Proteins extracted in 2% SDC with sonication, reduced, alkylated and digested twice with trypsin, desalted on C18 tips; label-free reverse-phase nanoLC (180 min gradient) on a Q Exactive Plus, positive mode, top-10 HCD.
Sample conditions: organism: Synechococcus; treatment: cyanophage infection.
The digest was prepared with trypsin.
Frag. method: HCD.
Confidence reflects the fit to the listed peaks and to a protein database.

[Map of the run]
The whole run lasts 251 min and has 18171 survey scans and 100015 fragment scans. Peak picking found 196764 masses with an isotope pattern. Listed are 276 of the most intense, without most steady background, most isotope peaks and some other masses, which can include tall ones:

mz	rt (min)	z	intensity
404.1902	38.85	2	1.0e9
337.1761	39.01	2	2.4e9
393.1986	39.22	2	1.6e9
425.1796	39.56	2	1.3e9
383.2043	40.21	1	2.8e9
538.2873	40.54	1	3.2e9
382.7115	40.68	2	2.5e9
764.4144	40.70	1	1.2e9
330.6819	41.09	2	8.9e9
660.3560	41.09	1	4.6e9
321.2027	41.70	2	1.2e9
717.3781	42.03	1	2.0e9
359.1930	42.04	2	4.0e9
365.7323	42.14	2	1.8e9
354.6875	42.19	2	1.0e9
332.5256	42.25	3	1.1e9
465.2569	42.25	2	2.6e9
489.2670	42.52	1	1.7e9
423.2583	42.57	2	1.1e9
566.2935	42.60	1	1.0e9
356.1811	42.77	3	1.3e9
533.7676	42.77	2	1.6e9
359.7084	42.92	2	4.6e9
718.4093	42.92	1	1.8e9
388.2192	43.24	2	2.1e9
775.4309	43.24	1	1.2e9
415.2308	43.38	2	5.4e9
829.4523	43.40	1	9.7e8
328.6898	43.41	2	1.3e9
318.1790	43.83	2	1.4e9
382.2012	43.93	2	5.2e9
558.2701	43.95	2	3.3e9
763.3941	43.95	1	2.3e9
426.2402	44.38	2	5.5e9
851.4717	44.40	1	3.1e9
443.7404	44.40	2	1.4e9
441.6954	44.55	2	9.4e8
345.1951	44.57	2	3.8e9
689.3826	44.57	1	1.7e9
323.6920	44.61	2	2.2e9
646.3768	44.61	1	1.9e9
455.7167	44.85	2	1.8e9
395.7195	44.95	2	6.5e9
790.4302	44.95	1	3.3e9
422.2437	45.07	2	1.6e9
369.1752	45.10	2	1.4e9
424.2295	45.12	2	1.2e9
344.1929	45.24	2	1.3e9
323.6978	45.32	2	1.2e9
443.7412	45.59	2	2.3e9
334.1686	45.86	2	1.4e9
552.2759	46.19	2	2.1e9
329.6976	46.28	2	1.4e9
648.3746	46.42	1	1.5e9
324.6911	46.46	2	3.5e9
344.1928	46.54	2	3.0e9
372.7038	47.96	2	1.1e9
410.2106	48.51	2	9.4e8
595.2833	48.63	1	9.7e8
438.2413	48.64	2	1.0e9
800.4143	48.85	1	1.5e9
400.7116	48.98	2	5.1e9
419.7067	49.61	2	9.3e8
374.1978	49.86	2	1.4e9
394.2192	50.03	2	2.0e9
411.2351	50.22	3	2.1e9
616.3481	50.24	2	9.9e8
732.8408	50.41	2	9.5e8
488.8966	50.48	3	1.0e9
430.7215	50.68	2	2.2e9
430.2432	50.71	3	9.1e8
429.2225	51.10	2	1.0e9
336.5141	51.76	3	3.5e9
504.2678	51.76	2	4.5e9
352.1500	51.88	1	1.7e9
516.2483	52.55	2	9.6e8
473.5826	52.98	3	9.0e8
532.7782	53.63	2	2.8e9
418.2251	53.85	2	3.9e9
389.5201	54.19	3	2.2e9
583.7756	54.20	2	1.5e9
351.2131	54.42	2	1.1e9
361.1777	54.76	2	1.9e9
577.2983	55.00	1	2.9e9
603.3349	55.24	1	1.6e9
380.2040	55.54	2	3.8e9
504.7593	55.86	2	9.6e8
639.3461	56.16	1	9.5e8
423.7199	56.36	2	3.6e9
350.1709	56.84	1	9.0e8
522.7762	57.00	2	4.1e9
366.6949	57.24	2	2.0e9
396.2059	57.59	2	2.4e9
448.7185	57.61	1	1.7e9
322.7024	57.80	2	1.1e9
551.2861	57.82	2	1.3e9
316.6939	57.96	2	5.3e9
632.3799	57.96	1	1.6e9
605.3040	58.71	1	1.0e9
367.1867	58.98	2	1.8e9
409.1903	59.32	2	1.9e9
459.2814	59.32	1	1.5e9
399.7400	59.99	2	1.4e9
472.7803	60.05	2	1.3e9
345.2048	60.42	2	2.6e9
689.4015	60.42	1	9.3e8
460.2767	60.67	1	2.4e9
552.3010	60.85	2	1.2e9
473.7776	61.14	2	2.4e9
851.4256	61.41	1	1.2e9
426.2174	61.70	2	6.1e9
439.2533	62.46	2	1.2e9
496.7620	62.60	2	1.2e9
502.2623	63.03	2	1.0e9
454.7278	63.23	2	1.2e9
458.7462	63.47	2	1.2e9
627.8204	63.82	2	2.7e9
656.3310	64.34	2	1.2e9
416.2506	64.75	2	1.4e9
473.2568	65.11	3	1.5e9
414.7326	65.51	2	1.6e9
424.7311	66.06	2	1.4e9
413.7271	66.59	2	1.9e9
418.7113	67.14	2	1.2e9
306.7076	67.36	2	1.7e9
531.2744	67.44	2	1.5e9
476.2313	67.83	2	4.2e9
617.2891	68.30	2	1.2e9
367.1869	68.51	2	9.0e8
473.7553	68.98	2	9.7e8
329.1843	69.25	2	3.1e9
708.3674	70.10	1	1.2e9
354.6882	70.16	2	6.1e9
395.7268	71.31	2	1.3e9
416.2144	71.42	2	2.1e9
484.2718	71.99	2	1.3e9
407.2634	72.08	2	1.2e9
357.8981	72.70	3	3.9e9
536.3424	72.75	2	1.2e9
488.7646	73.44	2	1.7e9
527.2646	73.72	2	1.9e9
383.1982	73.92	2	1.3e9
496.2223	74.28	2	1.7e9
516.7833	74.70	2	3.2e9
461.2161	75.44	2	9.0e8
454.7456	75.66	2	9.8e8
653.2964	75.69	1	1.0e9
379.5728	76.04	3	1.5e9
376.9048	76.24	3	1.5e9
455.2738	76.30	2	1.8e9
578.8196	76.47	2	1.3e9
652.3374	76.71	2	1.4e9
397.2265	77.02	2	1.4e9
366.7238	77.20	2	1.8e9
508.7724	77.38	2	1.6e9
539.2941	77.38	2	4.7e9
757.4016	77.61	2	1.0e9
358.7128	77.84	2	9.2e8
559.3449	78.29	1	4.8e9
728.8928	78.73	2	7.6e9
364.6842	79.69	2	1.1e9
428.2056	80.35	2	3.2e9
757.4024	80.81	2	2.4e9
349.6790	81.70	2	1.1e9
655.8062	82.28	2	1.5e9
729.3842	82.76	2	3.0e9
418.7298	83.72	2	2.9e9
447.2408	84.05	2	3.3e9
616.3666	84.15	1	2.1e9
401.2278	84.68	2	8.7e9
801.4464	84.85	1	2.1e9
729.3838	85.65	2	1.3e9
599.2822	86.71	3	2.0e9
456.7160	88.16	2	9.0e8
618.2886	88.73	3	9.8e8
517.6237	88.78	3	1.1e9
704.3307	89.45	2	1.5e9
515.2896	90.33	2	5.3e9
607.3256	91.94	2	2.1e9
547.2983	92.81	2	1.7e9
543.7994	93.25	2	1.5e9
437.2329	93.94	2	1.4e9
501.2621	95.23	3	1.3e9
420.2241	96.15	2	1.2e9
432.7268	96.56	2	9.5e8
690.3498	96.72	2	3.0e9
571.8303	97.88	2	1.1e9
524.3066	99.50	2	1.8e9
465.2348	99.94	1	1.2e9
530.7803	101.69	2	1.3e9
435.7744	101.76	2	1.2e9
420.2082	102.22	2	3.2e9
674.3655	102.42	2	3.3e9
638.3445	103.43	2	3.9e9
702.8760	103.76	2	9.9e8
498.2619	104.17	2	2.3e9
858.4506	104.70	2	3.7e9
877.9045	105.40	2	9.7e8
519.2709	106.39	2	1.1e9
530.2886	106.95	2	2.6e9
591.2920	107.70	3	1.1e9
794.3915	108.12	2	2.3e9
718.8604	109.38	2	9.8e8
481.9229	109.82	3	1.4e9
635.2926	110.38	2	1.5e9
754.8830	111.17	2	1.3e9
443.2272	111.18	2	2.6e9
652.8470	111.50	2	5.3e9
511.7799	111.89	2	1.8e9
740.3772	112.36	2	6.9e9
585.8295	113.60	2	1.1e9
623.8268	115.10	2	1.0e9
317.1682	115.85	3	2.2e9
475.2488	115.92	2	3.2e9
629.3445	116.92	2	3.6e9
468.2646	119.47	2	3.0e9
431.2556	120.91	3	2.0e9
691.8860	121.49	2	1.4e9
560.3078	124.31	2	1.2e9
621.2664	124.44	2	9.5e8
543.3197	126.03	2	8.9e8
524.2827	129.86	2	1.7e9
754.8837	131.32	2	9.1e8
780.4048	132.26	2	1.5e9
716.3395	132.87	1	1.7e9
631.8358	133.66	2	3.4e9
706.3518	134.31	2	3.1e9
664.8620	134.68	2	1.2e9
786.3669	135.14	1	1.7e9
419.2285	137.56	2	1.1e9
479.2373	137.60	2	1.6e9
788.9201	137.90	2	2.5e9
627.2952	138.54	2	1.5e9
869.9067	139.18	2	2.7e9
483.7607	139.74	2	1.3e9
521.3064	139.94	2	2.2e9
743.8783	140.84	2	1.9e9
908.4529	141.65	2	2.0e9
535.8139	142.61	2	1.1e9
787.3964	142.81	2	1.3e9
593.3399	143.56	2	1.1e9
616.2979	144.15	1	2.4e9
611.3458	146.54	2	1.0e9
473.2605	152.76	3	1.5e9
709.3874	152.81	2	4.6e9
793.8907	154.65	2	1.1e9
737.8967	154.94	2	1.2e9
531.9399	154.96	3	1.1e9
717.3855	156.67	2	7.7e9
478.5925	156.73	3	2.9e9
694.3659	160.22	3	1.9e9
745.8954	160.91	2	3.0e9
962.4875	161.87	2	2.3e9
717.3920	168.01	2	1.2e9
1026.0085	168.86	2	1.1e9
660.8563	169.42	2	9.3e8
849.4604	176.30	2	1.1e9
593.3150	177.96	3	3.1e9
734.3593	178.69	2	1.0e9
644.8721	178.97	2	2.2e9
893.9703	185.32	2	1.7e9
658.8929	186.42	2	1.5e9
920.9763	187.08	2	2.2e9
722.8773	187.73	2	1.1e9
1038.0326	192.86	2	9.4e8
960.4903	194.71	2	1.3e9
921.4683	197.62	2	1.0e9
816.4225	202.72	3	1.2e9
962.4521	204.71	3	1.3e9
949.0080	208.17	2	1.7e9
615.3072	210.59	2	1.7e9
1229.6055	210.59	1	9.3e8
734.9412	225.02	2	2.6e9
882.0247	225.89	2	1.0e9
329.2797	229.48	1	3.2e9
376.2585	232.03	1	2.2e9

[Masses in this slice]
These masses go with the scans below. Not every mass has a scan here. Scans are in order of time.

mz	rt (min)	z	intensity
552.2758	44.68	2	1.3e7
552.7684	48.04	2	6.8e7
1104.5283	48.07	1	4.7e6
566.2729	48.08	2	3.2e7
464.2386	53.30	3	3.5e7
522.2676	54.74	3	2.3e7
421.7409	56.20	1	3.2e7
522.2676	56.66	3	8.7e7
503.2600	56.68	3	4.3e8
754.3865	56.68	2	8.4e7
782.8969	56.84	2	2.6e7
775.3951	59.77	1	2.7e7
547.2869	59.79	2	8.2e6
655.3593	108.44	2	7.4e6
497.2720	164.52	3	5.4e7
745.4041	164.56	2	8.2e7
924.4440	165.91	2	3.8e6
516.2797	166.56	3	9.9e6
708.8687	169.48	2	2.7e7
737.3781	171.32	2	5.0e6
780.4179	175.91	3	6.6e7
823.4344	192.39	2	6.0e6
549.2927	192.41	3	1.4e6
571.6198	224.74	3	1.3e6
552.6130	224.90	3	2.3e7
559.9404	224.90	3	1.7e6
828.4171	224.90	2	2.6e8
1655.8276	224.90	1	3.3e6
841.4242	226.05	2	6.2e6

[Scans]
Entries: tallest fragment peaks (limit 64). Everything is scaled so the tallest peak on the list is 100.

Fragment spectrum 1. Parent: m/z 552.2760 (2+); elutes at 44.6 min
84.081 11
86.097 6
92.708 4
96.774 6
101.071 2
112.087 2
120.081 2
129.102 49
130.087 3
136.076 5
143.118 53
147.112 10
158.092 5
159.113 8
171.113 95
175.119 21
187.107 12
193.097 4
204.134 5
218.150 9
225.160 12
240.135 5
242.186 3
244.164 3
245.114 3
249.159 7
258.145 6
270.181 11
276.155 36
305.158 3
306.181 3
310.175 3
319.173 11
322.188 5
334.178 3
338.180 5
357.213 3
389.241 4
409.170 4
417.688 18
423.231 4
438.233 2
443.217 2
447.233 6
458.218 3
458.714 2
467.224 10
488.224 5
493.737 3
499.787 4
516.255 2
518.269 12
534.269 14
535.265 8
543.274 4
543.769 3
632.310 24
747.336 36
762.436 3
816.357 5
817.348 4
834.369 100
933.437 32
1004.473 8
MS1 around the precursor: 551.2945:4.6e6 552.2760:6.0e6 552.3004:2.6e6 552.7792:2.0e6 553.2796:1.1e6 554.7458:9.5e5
First choice: VAVSDNAQGSR [99%]
Peak assignments: immonium Q (101.071); immonium R-NH3 (112.087); a2 (143.118); y1-NH3 (158.092); VS-CO internal (159.113); b2 (171.113); y1 (175.119); VS internal (187.107); AVS-H2O internal (240.135); a3 (242.186); AVS internal (258.145); b3 (270.181); y3 (319.173); b4 (357.213); y8²⁺ (417.688); y4 (447.233); y9-H2O²⁺ (458.218); y9-NH3²⁺ (458.714); y9²⁺ (467.224); y10-H2O²⁺ (493.737); y5 (518.269); prec-H2O²⁺ (543.274); y6 (632.310); y7 (747.336); y8-H2O (816.357); y8-NH3 (817.348); y8 (834.369); y9 (933.437); y10 (1004.473)

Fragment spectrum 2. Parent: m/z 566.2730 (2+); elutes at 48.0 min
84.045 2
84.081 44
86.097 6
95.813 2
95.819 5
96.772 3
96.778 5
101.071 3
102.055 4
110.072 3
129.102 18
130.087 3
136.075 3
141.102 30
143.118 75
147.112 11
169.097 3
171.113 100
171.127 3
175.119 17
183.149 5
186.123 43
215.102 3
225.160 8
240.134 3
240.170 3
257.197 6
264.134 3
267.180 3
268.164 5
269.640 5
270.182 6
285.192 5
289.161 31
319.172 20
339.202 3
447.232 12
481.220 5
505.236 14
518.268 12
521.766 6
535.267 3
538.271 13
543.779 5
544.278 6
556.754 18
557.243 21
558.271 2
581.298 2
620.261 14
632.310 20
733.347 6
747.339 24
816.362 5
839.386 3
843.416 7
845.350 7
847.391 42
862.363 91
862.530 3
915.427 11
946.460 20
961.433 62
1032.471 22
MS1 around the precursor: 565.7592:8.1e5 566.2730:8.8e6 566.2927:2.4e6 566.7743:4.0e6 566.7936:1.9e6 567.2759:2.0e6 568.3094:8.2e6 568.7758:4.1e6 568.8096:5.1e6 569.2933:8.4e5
Against scan 1, this peptide measures about 27.99 Da heavier. Recurring here: that scan's b2, b3, y1, y3, y4, y5, y6 and y7. Shifted by that mass, divided by the ion's charge: scan 1's y8 to 862.363, y9 to 961.433, y9²⁺ to 481.220, y10 to 1032.471.
First choice: VAVS(+27.99)DNAQGSR [90%]
Peak assignments: immonium Q-NH3 (84.045); immonium Q (101.071); a2 (143.118); b2 (171.113); y1 (175.119); VS(+27.99) internal (215.102); b3 (270.182); y3 (319.172); y4 (447.232); y9²⁺ (481.220); y5 (518.268); y6 (632.310); y7 (747.339); y8 (862.363); y9 (961.433); y10 (1032.471)

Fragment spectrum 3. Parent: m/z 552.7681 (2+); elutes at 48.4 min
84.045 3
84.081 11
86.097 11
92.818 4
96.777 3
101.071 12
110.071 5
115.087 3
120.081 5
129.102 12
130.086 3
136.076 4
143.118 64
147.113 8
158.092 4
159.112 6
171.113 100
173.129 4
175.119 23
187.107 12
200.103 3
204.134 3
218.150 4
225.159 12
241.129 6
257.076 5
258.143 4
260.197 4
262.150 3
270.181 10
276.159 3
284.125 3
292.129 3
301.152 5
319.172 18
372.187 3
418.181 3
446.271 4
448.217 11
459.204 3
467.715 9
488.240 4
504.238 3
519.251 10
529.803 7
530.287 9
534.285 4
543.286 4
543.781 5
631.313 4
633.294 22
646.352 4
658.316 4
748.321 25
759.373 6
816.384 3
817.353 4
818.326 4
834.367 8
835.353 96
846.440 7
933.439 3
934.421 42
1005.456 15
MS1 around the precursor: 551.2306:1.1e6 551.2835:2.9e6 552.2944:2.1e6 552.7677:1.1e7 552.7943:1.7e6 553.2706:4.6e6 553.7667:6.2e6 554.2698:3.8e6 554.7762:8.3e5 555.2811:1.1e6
Against scan 1, the neutral mass is about 0.98 Da heavier. Recurring here: scan 1's b2, b3, y1 and y3. Moved by the same mass: that scan's y4 to 448.217, y5 to 519.251, y6 to 633.294, y7 to 748.321, y8 to 835.353.
First choice: VAVSDNAQ(+0.98)GSR [99%]
Peak assignments: a2 (143.118); y1-NH3 (158.092); VS-CO internal (159.112); b2 (171.113); y1 (175.119); VS internal (187.107); AVS internal (258.143); y2 (262.150); b3 (270.181); y3 (319.172); y8²⁺ (418.181); y4 (448.217); y9-NH3²⁺ (459.204); y9²⁺ (467.715); y5 (519.251); y6 (633.294); y7 (748.321); y8-NH3 (818.326); y8 (835.353); y9 (934.421); y10 (1005.456)

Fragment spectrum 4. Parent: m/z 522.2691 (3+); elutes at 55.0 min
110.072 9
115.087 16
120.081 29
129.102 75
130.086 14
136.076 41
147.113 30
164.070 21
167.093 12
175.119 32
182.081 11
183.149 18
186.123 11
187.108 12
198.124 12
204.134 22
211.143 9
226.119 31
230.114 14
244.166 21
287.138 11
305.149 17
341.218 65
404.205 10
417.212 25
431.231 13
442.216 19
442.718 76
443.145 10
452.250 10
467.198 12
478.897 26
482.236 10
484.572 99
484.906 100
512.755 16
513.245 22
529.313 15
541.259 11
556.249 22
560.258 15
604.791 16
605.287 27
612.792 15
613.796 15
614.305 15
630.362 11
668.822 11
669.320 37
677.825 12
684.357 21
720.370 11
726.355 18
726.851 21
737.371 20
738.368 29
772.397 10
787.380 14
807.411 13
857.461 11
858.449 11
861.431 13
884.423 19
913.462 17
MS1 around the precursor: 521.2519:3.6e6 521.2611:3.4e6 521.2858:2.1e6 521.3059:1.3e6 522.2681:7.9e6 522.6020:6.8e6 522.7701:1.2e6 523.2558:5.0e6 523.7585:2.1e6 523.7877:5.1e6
First choice: LPQQQYSGH(+57.02)QPPK [75%]
Peak assignments: immonium H (110.072); y1-H2O (129.102); y1-NH3 (130.086); immonium Y (136.076); y1 (147.113); a2 (183.149); b2 (211.143); y2 (244.166); y3 (341.218); y7²⁺ (404.205); y4-NH3 (452.250); SGH(+57.02)Q internal (467.198); PQQQ internal (482.236); y12³⁺ (484.572); y12³⁺ M+1 (484.906); y9-NH3²⁺ (541.259); y10-H2O²⁺ (604.791); y10-NH3²⁺ (605.287); b10²⁺ (612.792); y10²⁺ (613.796); y11-H2O²⁺ (668.822); y11-NH3²⁺ (669.320); y11²⁺ (677.825); y6 (720.370); y12²⁺ (726.355); y12²⁺ M+1 (726.851); y7 (807.411); b8-H2O (884.423)

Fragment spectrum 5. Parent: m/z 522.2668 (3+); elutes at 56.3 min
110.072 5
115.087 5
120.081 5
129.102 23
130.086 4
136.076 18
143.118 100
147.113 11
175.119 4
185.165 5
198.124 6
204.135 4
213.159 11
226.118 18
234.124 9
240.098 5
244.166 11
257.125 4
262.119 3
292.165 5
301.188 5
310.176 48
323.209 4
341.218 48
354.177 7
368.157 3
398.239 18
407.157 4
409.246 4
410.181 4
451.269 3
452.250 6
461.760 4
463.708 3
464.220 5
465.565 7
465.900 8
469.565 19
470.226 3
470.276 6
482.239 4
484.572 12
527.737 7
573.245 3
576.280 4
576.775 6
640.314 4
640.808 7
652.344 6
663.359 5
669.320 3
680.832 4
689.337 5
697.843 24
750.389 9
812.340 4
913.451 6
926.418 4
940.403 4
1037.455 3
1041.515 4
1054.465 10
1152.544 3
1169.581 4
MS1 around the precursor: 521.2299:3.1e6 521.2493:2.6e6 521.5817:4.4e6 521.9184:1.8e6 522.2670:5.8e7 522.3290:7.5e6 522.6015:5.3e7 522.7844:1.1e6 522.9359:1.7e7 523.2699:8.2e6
First choice: (+57.02)-LPQQQYSGHQPPK [90%]
Peak assignments: immonium H (110.072); y1-H2O (129.102); y1-NH3 (130.086); immonium Y (136.076); a1 (143.118); y1 (147.113); PQ-CO internal (198.124); PQ internal (226.118); y2 (244.166); QQ internal (257.125); y3-H2O (323.209); y3 (341.218); PQQ internal (354.177); SGHQ internal (410.181); y4-H2O (451.269); y4-NH3 (452.250); y12³⁺ (465.565); y12³⁺ M+1 (465.900); PQQQ internal (482.239); y10-H2O²⁺ (576.280); y10-NH3²⁺ (576.775); y11-H2O²⁺ (640.314); y11-NH3²⁺ (640.808); b5 (652.344); y6 (663.359); y12-NH3²⁺ (689.337); y12²⁺ (697.843); y7 (750.389); y8 (913.451); y9 (1041.515); y10-NH3 (1152.544); y10 (1169.581)

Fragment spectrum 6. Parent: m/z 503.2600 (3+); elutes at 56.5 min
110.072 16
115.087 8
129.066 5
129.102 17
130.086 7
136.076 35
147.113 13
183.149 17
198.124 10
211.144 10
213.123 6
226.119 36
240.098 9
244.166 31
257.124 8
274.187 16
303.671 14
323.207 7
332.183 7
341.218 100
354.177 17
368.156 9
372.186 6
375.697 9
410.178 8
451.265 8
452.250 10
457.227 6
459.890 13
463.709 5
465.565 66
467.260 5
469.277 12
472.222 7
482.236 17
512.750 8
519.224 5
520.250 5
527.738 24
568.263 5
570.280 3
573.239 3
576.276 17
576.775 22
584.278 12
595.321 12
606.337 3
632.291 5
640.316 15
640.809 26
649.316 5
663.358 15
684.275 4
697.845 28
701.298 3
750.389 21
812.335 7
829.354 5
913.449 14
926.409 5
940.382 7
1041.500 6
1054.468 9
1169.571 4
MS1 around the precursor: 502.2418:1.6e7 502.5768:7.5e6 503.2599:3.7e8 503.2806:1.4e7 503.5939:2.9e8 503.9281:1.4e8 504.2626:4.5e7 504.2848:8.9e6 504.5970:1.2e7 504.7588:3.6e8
Compared with scan 5, this peptide measures about 57.02 Da lighter. Shared peaks include that scan's y3, y6, y7, y8, y9, y10, y12²⁺ and y12³⁺. Shifted by that mass: scan 5's b5 to 595.321.
First choice: LPQQQYSGHQPPK [99%]
Peak assignments: immonium H (110.072); y1-H2O (129.102); y1-NH3 (130.086); immonium Y (136.076); y1 (147.113); a2 (183.149); PQ-CO internal (198.124); b2 (211.144); PQ internal (226.119); y2 (244.166); QQ internal (257.124); y5²⁺ (303.671); y3-H2O (323.207); y6²⁺ (332.183); y3 (341.218); PQQ internal (354.177); y7²⁺ (375.697); SGHQ internal (410.178); y4-H2O (451.265); y4-NH3 (452.250); y8²⁺ (457.227); y12³⁺ (465.565); b4 (467.260); y4 (469.277); PQQQ internal (482.236); y9-NH3²⁺ (512.750); b9²⁺ (520.250); y10-H2O²⁺ (576.276); y10-NH3²⁺ (576.775); b10²⁺ (584.278); b5 (595.321); y5 (606.337); y11-H2O²⁺ (640.316); y11-NH3²⁺ (640.809); y11²⁺ (649.316); y6 (663.358); y12²⁺ (697.845); y7 (750.389); y8 (913.449); y9 (1041.500); y10 (1169.571)

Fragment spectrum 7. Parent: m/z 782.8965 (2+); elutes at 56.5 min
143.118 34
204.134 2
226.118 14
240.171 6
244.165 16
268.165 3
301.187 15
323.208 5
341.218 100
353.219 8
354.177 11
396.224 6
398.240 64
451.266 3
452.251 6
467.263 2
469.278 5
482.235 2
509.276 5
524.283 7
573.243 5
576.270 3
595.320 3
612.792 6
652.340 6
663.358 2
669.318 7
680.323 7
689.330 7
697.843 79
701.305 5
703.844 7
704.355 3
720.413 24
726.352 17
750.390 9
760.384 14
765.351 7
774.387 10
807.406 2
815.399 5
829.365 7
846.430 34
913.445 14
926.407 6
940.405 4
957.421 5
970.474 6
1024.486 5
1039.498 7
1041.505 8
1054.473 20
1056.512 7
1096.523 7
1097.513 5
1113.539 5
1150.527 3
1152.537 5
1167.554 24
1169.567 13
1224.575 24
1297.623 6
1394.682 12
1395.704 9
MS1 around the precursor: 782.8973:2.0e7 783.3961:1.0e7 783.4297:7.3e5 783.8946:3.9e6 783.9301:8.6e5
The same neutral mass as scan 5, in a different charge state and at about the same time. Recurring here: that scan's y2, y3, y6, y7, y8, y9, y10 and y12²⁺.
First choice: (+57.02)-LPQQQYSGHQPPK [90%]
Peak assignments: a1 (143.118); PQ internal (226.118); a2 (240.171); y2 (244.165); b2 (268.165); y3-H2O (323.208); y3 (341.218); PQQ internal (354.177); b3 (396.224); y4-H2O (451.266); y4-NH3 (452.251); y4 (469.278); PQQQ internal (482.235); b4 (524.283); b10²⁺ (612.792); b5 (652.340); y6 (663.358); y12-NH3²⁺ (689.330); y12²⁺ (697.843); y7 (750.390); prec-NH3²⁺ (774.387); b6 (815.399); y8 (913.445); y9-NH3 (1024.486); y9 (1041.505); b9 (1096.523); y10-NH3 (1152.537); y10 (1169.567); b10 (1224.575); y11 (1297.623); y12 (1394.682)

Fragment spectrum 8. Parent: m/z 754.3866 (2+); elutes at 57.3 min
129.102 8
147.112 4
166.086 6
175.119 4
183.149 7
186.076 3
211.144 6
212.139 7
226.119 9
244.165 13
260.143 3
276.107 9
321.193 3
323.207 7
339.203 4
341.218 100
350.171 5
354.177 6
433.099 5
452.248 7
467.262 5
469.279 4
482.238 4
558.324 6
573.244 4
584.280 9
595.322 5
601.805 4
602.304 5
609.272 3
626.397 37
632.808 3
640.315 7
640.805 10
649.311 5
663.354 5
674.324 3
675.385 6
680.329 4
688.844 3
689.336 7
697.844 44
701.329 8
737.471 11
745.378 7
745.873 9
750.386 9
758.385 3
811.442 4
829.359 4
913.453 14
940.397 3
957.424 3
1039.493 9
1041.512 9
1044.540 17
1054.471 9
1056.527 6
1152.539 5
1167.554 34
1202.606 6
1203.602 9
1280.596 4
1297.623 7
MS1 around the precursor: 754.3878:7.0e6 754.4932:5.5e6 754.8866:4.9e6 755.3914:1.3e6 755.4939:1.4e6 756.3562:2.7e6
The same neutral mass as scan 6, at another charge. Recurring here: scan 6's y3, y4, y6, y7, y8, y9, y11²⁺ and y12²⁺.
First choice: LPQQQYSGHQPPK [99%]
Peak assignments: y1-H2O (129.102); y1 (147.112); a2 (183.149); b2 (211.144); PQ internal (226.119); y2 (244.165); b3-H2O (321.193); y3-H2O (323.207); b3 (339.203); y3 (341.218); PQQ internal (354.177); y4-NH3 (452.248); b4 (467.262); y4 (469.279); PQQQ internal (482.238); b10²⁺ (584.280); b5 (595.322); b11²⁺ (632.808); y11-H2O²⁺ (640.315); y11-NH3²⁺ (640.805); y11²⁺ (649.311); y6 (663.354); y12-H2O²⁺ (688.844); y12-NH3²⁺ (689.336); y12²⁺ (697.844); prec-H2O²⁺ (745.378); prec-NH3²⁺ (745.873); y7 (750.386); b6 (758.385); y8 (913.453); b9 (1039.493); y9 (1041.512); y10-NH3 (1152.539); b10 (1167.554); y11-NH3 (1280.596); y11 (1297.623)

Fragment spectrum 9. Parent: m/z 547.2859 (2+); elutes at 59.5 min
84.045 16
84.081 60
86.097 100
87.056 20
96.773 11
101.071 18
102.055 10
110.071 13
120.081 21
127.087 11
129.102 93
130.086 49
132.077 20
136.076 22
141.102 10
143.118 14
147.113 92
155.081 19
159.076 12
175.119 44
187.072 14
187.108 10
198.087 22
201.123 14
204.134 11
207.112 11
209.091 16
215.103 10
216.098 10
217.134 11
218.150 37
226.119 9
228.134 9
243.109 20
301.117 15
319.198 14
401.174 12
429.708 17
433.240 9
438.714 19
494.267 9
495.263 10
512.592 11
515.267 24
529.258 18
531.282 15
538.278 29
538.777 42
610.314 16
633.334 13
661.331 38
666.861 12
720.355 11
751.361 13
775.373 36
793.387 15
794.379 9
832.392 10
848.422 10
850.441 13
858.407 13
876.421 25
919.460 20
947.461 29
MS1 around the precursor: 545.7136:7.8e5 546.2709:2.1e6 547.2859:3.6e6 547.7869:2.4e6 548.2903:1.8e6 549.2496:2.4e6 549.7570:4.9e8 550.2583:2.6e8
First choice: RDEFINTAK [99%]
Peak assignments: immonium E-H2O (84.045); immonium K-NH3 (84.081); immonium L/I (86.097); immonium N (87.056); immonium E (102.055); immonium F (120.081); y1-H2O (129.102); y1-NH3 (130.086); y1 (147.113); NT-H2O internal (198.087); y2-NH3 (201.123); NT internal (216.098); y2 (218.150); IN internal (228.134); y3 (319.198); b3 (401.174); b7-H2O²⁺ (429.708); y4 (433.240); b7²⁺ (438.714); prec-H2O²⁺ (538.278); prec-NH3²⁺ (538.777); a5 (633.334); b5 (661.331); b6 (775.373); a7 (848.422); b7-H2O (858.407); b7 (876.421); y8-H2O (919.460); b8 (947.461)

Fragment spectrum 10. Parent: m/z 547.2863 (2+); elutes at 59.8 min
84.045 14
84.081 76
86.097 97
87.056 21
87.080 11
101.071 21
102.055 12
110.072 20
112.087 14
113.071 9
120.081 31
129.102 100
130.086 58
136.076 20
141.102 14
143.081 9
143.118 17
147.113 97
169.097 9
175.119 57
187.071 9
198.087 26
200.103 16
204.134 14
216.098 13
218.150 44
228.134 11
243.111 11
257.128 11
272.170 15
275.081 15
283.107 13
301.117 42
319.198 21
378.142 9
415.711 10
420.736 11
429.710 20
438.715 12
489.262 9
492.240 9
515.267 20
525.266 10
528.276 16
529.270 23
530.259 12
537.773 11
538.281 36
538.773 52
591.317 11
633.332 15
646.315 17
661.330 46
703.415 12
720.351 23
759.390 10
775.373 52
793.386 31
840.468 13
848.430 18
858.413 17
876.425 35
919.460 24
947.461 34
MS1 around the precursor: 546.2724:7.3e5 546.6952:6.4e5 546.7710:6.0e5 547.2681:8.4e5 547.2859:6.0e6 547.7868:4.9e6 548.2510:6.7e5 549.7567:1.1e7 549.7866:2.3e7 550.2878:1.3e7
Same precursor as scan 9 and at about the same time. The peaks in common include that scan's b5, b6, b7, b7²⁺, b8, y1, y2 and y3.
First choice: RDEFINTAK [95%]
Peak assignments: immonium E-H2O (84.045); immonium K-NH3 (84.081); immonium L/I (86.097); immonium N (87.056); immonium E (102.055); immonium R-NH3 (112.087); immonium F (120.081); y1-H2O (129.102); y1-NH3 (130.086); y1 (147.113); NT-H2O internal (198.087); NT internal (216.098); y2 (218.150); IN internal (228.134); y3 (319.198); b7-H2O²⁺ (429.710); b7²⁺ (438.715); prec-H2O²⁺ (538.281); prec-NH3²⁺ (538.773); a5 (633.332); b5 (661.330); b6 (775.373); a7 (848.430); b7-H2O (858.413); b7 (876.425); y8-H2O (919.460); b8 (947.461)

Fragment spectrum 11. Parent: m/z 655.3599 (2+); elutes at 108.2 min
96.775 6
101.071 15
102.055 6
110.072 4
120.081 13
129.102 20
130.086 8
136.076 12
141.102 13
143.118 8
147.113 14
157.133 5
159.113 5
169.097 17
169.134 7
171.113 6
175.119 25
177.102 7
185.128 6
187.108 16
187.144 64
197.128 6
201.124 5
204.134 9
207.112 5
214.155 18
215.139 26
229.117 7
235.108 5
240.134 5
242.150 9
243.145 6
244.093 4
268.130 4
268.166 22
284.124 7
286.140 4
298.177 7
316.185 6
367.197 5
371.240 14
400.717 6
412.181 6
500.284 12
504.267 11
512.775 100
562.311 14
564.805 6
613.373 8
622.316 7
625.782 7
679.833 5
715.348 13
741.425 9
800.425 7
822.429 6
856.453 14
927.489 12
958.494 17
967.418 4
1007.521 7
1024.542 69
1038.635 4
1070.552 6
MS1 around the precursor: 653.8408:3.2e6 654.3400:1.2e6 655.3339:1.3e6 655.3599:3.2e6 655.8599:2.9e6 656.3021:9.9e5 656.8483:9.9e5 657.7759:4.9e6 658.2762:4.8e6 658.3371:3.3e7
First choice: VSVPADQIEPVR [99%]
Peak assignments: immonium Q (101.071); immonium E (102.055); a2 (159.113); b2-H2O (169.097); VP-CO internal (169.134); y1 (175.119); b2 (187.108); VP internal (197.128); QI-CO internal (214.155); QI internal (242.150); DQ internal (244.093); b3-H2O (268.166); PAD internal (284.124); y3 (371.240); PADQ internal (412.181); y4 (500.284); y9-NH3²⁺ (504.267); y9²⁺ (512.775); y10²⁺ (562.311); y5 (613.373); y6 (741.425); y7 (856.453); y8 (927.489); y9-NH3 (1007.521); y9 (1024.542)

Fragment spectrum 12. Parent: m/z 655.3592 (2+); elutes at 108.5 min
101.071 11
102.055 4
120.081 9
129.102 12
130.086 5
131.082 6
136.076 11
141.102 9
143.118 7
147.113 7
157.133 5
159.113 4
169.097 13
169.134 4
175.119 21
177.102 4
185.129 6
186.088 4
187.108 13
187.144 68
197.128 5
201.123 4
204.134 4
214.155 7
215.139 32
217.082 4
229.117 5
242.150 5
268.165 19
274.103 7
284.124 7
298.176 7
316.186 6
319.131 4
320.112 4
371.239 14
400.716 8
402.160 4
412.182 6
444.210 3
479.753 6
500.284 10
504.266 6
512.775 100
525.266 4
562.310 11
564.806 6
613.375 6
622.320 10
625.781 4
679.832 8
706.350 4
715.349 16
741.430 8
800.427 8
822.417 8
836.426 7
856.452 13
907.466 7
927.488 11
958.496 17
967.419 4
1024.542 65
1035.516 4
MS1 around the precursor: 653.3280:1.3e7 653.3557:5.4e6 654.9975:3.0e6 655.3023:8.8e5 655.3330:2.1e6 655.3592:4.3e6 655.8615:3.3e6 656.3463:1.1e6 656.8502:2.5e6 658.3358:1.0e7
Same precursor as scan 11 and at about the same time. The peaks in common include scan 11's y4, y5, y6, y7, y8, y9, y9²⁺ and y10²⁺.
First choice: VSVPADQIEPVR [99%]
Peak assignments: immonium Q (101.071); immonium E (102.055); a2 (159.113); b2-H2O (169.097); VP-CO internal (169.134); y1 (175.119); b2 (187.108); VP internal (197.128); QI-CO internal (214.155); QI internal (242.150); b3-H2O (268.165); PAD internal (284.124); y3 (371.239); PADQ internal (412.182); y4 (500.284); y9-NH3²⁺ (504.266); y9²⁺ (512.775); PADQI internal (525.266); y10²⁺ (562.310); y5 (613.375); y6 (741.430); y7 (856.452); y8 (927.488); y9 (1024.542)

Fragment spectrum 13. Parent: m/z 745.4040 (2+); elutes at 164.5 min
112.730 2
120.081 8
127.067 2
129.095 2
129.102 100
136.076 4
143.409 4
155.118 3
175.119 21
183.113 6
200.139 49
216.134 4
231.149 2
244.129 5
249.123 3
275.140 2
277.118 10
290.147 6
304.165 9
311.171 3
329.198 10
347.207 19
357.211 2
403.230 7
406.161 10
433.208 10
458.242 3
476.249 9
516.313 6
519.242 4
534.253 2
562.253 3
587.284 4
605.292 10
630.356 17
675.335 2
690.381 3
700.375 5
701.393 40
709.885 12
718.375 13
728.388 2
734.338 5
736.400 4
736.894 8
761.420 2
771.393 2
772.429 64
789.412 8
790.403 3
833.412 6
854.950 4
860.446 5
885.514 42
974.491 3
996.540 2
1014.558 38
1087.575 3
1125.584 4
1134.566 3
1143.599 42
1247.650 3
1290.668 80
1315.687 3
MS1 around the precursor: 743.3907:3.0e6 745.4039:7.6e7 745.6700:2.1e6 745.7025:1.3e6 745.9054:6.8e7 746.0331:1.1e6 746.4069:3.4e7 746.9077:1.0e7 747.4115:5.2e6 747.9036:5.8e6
First choice: AKFEELAANLIDR [99%]
Peak assignments: immonium F (120.081); y1 (175.119); b2-NH3 (183.113); b2 (200.139); FE-CO internal (249.123); FE internal (277.118); y2 (290.147); b3-H2O (329.198); b3 (347.207); y3 (403.230); FEE internal (406.161); b4-H2O (458.242); b4 (476.249); y4 (516.313); FEEL internal (519.242); KFEE internal (534.253); b5-H2O (587.284); b5 (605.292); y5 (630.356); a6 (690.381); y6 (701.393); y12²⁺ (709.885); b6 (718.375); prec-H2O²⁺ (736.400); prec-NH3²⁺ (736.894); a7 (761.420); y7 (772.429); b7 (789.412); b8 (860.446); y8 (885.514); b9 (974.491); y9-H2O (996.540); y9 (1014.558); b10 (1087.575); y10-H2O (1125.584); y10 (1143.599); y11 (1290.668); b12 (1315.687)

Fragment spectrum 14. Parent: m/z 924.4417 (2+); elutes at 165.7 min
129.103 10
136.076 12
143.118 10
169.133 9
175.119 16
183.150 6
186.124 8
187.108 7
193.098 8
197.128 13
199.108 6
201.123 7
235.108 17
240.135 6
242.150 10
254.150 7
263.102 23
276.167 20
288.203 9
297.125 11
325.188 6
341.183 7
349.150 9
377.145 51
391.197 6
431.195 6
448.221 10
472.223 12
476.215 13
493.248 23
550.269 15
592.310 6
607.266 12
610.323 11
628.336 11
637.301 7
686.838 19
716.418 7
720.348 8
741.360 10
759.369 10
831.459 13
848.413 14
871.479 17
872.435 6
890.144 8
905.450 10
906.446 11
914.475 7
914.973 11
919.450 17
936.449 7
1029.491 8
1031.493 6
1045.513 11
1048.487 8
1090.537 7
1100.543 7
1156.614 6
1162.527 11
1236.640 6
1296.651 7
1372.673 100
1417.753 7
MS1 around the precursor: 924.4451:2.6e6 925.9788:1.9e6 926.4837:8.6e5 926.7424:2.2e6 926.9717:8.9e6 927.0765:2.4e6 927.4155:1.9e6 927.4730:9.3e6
First choice: DFNVPLNEAGAITDDTR [99%]
Peak assignments: VP-CO internal (169.133); y1 (175.119); VP internal (197.128); a2 (235.108); GAI internal (242.150); b2 (263.102); y2 (276.167); PLN internal (325.188); a3 (349.150); b3 (377.145); y3 (391.197); a4 (448.221); b4 (476.215); y5 (607.266); y13²⁺ (686.838); y6 (720.348); y8 (848.413); y9 (919.450); y10 (1048.487); y11 (1162.527); y13 (1372.673)

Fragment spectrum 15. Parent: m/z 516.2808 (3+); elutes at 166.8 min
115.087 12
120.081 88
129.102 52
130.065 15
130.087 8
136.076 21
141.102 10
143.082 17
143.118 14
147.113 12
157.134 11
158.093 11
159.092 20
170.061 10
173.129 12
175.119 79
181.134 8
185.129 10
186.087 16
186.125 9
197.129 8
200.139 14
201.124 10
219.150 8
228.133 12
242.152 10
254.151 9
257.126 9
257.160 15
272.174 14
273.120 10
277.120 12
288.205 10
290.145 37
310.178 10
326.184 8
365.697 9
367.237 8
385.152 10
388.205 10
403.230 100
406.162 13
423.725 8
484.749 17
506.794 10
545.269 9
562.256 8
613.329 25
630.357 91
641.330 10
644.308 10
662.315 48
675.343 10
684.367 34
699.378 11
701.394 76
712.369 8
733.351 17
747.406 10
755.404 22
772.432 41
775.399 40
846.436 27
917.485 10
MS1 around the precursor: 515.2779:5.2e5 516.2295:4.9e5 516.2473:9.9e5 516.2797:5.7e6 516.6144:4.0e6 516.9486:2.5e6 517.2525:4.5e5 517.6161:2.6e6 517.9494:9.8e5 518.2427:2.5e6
First choice: (+57.02)-AKFEELAANLIDR [40%]; alternatively AK(+57.02)FEELAANLIDR [10%]; alternatively AKFEE(+57.02)LAANLIDR [10%]; alternatively AKFE(+57.02)ELAANLIDR [10%]
These differ only in where the modification sits.
Peak assignments for the first candidate: AA-CO internal (115.087); b2-H2O²⁺ (120.081); AA internal (143.082); LA-CO internal (157.134); y1-NH3 (158.093); y1 (175.119); LA internal (185.129); AN internal (186.087); NL-CO internal (200.139); NL internal (228.133); AAN internal (257.126); b2 (257.160); y2-NH3 (273.120); FE internal (277.120); y2 (290.145); b6²⁺ (388.205); y3 (403.230); FEE internal (406.162); b7²⁺ (423.725); y5-NH3 (613.329); y5 (630.357); b5-H2O (644.308); b5 (662.315); y6-NH3 (684.367); y6 (701.394); a6 (747.406); y7-NH3 (755.404); y7 (772.432); b6 (775.399); b7 (846.436)

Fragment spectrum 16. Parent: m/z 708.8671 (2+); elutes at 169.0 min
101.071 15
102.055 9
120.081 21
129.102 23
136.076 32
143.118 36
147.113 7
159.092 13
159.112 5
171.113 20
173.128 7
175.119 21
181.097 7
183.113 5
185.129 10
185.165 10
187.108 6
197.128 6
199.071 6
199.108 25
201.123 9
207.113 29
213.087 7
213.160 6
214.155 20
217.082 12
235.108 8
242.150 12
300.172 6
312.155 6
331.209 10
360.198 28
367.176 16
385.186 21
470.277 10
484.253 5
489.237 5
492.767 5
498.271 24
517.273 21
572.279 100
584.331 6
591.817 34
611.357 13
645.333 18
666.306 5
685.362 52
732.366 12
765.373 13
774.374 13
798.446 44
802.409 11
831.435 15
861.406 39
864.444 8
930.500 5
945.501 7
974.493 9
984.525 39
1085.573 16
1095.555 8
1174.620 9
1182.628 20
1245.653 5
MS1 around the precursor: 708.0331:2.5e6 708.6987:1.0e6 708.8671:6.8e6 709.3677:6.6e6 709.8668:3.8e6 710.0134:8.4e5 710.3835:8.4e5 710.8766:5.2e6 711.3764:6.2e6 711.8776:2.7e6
First choice: AYPTWLLPDGQR [99%]
Peak assignments: immonium Q (101.071); immonium Y (136.076); immonium W (159.092); PT-CO internal (171.113); y1 (175.119); PT-H2O internal (181.097); PT internal (199.108); a2 (207.113); PD internal (213.087); b2 (235.108); WL internal (300.172); y3 (360.198); PTW-H2O internal (367.176); PTW internal (385.186); y8-NH3²⁺ (484.253); y8²⁺ (492.767); PTWL internal (498.271); y5 (572.279); y10²⁺ (591.817); PTWLL internal (611.357); y6 (685.362); b6 (732.366); y7 (798.446); y8 (984.525); y9 (1085.573); y10 (1182.628)

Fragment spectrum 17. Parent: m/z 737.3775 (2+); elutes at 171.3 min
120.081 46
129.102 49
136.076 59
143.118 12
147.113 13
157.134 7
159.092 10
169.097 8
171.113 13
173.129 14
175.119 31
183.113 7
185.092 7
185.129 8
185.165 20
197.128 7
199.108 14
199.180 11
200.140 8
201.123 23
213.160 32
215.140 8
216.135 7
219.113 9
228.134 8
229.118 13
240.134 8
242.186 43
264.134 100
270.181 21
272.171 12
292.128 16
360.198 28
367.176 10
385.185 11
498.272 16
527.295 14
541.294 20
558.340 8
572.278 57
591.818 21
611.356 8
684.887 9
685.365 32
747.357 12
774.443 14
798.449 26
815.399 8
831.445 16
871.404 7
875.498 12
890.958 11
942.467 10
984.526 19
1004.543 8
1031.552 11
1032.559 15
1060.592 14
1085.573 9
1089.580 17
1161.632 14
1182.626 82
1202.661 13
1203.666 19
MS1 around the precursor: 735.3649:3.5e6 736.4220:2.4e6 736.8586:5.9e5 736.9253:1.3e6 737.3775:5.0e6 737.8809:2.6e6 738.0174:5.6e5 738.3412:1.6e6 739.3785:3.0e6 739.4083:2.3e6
Compared with scan 16, this peptide measures about 57.02 Da heavier. The peaks in common include scan 16's y3, y5, y6, y7, y8, y9, y10 and y10²⁺. Moved by the same mass: that scan's b2 to 292.128.
First choice: (+57.02)-AYPTWLLPDGQR [70%]
Peak assignments: immonium Y (136.076); immonium W (159.092); PT-CO internal (171.113); y1 (175.119); PT internal (199.108); a2 (264.134); b2 (292.128); y3 (360.198); PTW-H2O internal (367.176); PTW internal (385.185); PTWL internal (498.272); y5 (572.278); y10²⁺ (591.818); PTWLL internal (611.356); y6 (685.365); y7 (798.449); y8 (984.526); y9 (1085.573); y10 (1182.626)

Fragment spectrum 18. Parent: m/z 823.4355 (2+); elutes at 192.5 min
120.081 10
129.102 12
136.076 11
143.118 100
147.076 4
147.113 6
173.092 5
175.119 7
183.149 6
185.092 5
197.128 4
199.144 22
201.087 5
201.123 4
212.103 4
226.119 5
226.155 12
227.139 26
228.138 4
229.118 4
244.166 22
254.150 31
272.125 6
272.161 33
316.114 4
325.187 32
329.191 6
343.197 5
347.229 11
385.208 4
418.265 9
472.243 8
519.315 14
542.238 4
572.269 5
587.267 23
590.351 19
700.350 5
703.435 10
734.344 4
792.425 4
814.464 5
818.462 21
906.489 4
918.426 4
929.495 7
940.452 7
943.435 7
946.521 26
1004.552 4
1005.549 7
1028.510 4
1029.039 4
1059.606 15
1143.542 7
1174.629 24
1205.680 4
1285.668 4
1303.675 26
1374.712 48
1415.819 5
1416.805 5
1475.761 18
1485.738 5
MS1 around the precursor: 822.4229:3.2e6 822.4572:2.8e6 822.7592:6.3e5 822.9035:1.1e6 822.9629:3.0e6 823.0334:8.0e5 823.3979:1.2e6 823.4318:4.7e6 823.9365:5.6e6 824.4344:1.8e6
First choice: (+57.02)-LTAEDLQDIATASLK [85%]
Peak assignments: y1-H2O (129.102); a1 (143.118); y1 (147.113); TA internal (173.092); AE internal (201.087); SL internal (201.123); DL internal (229.118); a2 (244.166); b2-H2O (254.150); b2 (272.161); AED internal (316.114); b3-H2O (325.187); b3 (343.197); y3 (347.229); y4 (418.265); b4 (472.243); y5 (519.315); b5 (587.267); y6 (590.351); b6 (700.350); y7 (703.435); y8 (818.462); y9-NH3 (929.495); b8 (943.435); y9 (946.521); y10 (1059.606); y11 (1174.629); y12-H2O (1285.668); y12 (1303.675); y13 (1374.712); y14 (1475.761)

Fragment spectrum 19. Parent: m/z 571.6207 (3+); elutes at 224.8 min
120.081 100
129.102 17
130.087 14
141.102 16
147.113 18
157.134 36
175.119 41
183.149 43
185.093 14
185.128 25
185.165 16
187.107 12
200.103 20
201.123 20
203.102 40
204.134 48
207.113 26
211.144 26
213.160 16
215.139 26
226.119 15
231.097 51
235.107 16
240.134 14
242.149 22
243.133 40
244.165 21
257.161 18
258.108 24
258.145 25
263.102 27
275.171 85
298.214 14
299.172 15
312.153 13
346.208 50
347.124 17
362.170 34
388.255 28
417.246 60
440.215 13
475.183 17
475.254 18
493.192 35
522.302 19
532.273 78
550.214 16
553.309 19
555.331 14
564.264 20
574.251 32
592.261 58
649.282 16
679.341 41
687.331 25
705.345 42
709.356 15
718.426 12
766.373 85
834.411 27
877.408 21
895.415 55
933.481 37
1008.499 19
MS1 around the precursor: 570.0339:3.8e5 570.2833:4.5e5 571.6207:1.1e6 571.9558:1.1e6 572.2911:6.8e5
First choice: no peptide assigned

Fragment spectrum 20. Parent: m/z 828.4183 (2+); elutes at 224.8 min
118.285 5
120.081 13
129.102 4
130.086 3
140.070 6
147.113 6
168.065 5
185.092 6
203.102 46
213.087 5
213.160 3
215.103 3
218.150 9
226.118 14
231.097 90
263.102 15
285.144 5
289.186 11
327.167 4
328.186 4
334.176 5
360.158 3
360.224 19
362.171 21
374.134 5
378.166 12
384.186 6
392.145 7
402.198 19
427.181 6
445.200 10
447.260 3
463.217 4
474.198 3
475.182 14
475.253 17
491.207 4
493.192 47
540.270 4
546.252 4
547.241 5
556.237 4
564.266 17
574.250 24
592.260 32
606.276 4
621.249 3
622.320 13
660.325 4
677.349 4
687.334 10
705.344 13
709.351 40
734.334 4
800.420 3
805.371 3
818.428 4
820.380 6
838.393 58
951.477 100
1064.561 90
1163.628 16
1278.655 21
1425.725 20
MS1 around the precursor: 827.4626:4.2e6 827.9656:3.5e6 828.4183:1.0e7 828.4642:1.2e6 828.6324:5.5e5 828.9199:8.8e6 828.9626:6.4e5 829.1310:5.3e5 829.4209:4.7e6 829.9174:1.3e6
First choice: TEFDVILESFDAAAK [90%]
Peak assignments: immonium F (120.081); y1-H2O (129.102); y1-NH3 (130.086); y1 (147.113); a2 (203.102); b2-H2O (213.087); VI internal (213.160); DV internal (215.103); y2 (218.150); b2 (231.097); FD internal (263.102); y3 (289.186); DVI internal (328.186); b3-H2O (360.158); y4 (360.224); FDV internal (362.171); EFD-H2O internal (374.134); b3 (378.166); EFD internal (392.145); b4-H2O (475.182); y5 (475.253); b4 (493.192); a5 (564.266); b5-H2O (574.250); b5 (592.260); y6 (622.320); a6 (677.349); b6-H2O (687.334); b6 (705.344); y7 (709.351); b7-H2O (800.420); b7 (818.428); y8-H2O (820.380); y8 (838.393); y9 (951.477); y10 (1064.561); y11 (1163.628); y12 (1278.655); y13 (1425.725)

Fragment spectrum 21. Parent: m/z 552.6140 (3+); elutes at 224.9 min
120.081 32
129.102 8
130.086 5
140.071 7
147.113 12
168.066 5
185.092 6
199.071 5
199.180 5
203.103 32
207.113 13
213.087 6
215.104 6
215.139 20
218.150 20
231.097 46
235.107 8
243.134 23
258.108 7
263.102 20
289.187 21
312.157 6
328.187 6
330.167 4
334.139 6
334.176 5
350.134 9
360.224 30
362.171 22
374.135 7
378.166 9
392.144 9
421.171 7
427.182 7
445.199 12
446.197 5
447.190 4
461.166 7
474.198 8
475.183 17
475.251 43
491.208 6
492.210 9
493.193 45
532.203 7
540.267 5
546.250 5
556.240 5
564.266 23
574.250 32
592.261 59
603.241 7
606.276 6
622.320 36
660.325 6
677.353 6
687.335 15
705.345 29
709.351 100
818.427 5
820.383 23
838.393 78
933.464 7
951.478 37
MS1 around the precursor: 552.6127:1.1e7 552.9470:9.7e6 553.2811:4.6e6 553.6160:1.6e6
Same neutral mass as scan 20, in a different charge state and at about the same time. Shared peaks include that scan's y2, y3, y4, y5, y6, y7, y8 and y9.
First choice: TEFDVILESFDAAAK [90%]
Peak assignments: immonium F (120.081); y1-H2O (129.102); y1-NH3 (130.086); y1 (147.113); a2 (203.103); SF-CO internal (207.113); b2-H2O (213.087); DV internal (215.104); LE-CO internal (215.139); y2 (218.150); b2 (231.097); SF internal (235.107); LE internal (243.134); DAA internal (258.108); FD internal (263.102); y3 (289.187); LES-H2O internal (312.157); DVI internal (328.187); LES internal (330.167); FDA internal (334.139); SFD internal (350.134); y4 (360.224); FDV internal (362.171); EFD-H2O internal (374.135); b3 (378.166); EFD internal (392.144); SFDA internal (421.171); b4-H2O (475.183); y5 (475.251); b4 (493.193); a5 (564.266); b5-H2O (574.250); b5 (592.261); y6 (622.320); a6 (677.353); b6-H2O (687.335); b6 (705.345); y7 (709.351); b7 (818.427); y8-H2O (820.383); y8 (838.393); y9-H2O (933.464); y9 (951.478)

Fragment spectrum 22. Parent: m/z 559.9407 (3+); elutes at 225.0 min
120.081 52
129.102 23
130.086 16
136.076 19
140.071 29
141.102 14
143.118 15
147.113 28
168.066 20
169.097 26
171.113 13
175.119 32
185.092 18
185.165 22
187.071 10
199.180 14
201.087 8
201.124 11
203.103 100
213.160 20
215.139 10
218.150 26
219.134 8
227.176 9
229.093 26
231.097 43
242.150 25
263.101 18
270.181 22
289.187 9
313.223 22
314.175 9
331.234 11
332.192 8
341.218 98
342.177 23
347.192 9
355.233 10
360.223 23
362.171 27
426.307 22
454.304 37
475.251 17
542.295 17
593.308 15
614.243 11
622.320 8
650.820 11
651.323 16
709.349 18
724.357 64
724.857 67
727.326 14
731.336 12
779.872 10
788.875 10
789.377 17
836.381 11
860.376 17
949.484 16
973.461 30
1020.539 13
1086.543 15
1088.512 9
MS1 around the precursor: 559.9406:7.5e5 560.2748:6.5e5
Compared with scan 20, this peptide measures about 21.98 Da heavier. Shared peaks include that scan's b2, y1, y2, y3, y4, y5, y6 and y7. Shifted by that mass: that scan's y8 to 860.376, y9 to 973.461, y10 to 1086.543.
First choice: TEFDVILESFDAAAK with a sodium ion in place of a proton (+21.982 Da); the site is not settled [90%]
Peak assignments: immonium F (120.081); y1-H2O (129.102); y1-NH3 (130.086); y1 (147.113); y2-NH3 (201.124); a2 (203.103); y2 (218.150); b2 (231.097); y3 (289.187); y4 (360.223); FDV internal (362.171); y5 (475.251); y11²⁺ (593.308); y6 (622.320); y12²⁺ (650.820); y12²⁺ M+1 (651.323); y7 (709.349); y13²⁺ (724.357); y13²⁺ M+1 (724.857); y14-H2O²⁺ (779.872); y14²⁺ (788.875); y14²⁺ M+1 (789.377); y8 (860.376); y9 (973.461); y10 (1086.543)

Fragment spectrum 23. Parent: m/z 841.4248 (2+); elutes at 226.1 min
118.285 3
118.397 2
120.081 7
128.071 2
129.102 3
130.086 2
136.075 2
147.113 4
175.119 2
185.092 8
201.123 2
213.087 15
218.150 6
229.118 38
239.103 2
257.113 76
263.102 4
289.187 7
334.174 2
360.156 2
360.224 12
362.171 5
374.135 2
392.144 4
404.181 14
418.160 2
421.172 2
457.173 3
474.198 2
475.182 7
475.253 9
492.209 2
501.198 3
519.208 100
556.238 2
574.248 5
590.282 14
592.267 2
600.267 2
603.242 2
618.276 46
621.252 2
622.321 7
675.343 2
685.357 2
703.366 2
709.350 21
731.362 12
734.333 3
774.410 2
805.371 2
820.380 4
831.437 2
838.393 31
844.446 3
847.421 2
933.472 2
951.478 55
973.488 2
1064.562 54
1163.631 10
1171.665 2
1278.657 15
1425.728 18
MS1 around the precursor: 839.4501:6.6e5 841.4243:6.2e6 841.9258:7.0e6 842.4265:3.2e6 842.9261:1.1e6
Against scan 20, the neutral mass is about 26.01 Da heavier. The peaks in common include scan 20's y6, y7, y8, y9, y10, y11, y12 and y13. Shifted by that mass: scan 20's b2 to 257.113, b3 to 404.181, b4 to 519.208, b5 to 618.276, b6 to 731.362.
First choice: (+26.02)-TEFDVILESFDAAAK [90%]
Peak assignments: immonium F (120.081); b1 (128.071); y1-H2O (129.102); y1-NH3 (130.086); y1 (147.113); y2-NH3 (201.123); y2 (218.150); a2 (229.118); b2-H2O (239.103); b2 (257.113); FD internal (263.102); y3 (289.187); y4 (360.224); FDV internal (362.171); EFD-H2O internal (374.135); EFD internal (392.144); b3 (404.181); SFDA internal (421.172); y5 (475.253); b4-H2O (501.198); b4 (519.208); a5 (590.282); b5-H2O (600.267); b5 (618.276); y6 (622.321); a6 (703.366); y7 (709.350); b6 (731.362); y8-H2O (820.380); y8 (838.393); b7 (844.446); y9-H2O (933.472); y9 (951.478); b8 (973.488); y10 (1064.562); y11 (1163.631); y12 (1278.657); y13 (1425.728)

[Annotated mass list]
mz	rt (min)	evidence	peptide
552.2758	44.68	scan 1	VAVSDNAQGSR
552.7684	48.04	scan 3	VAVSDNAQ(+0.98)GSR
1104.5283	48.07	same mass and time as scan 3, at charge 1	VAVSDNAQ(+0.98)GSR
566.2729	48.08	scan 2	VAVS(+27.99)DNAQGSR
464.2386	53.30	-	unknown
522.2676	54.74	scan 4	LPQQQYSGH(+57.02)QPPK (uncertain)
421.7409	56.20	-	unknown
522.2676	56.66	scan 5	(+57.02)-LPQQQYSGHQPPK
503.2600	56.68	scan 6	LPQQQYSGHQPPK
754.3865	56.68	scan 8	LPQQQYSGHQPPK
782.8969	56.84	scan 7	(+57.02)-LPQQQYSGHQPPK
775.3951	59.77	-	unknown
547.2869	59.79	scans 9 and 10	RDEFINTAK
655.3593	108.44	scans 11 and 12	VSVPADQIEPVR
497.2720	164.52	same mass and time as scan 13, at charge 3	AKFEELAANLIDR
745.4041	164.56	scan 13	AKFEELAANLIDR
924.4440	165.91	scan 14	DFNVPLNEAGAITDDTR
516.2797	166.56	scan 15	(+57.02)-AKFEELAANLIDR (only a guess)
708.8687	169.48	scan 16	AYPTWLLPDGQR
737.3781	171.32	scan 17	(+57.02)-AYPTWLLPDGQR (uncertain)
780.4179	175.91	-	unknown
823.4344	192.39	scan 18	(+57.02)-LTAEDLQDIATASLK
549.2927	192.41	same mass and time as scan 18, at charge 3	(+57.02)-LTAEDLQDIATASLK
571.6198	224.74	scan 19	unknown
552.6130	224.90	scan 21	TEFDVILESFDAAAK
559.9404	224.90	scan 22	TEFDVILESFDAAAK with a sodium ion in place of a proton (+21.982 Da); the site is not settled
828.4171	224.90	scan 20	TEFDVILESFDAAAK
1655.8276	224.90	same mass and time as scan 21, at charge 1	TEFDVILESFDAAAK
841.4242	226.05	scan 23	(+26.02)-TEFDVILESFDAAAK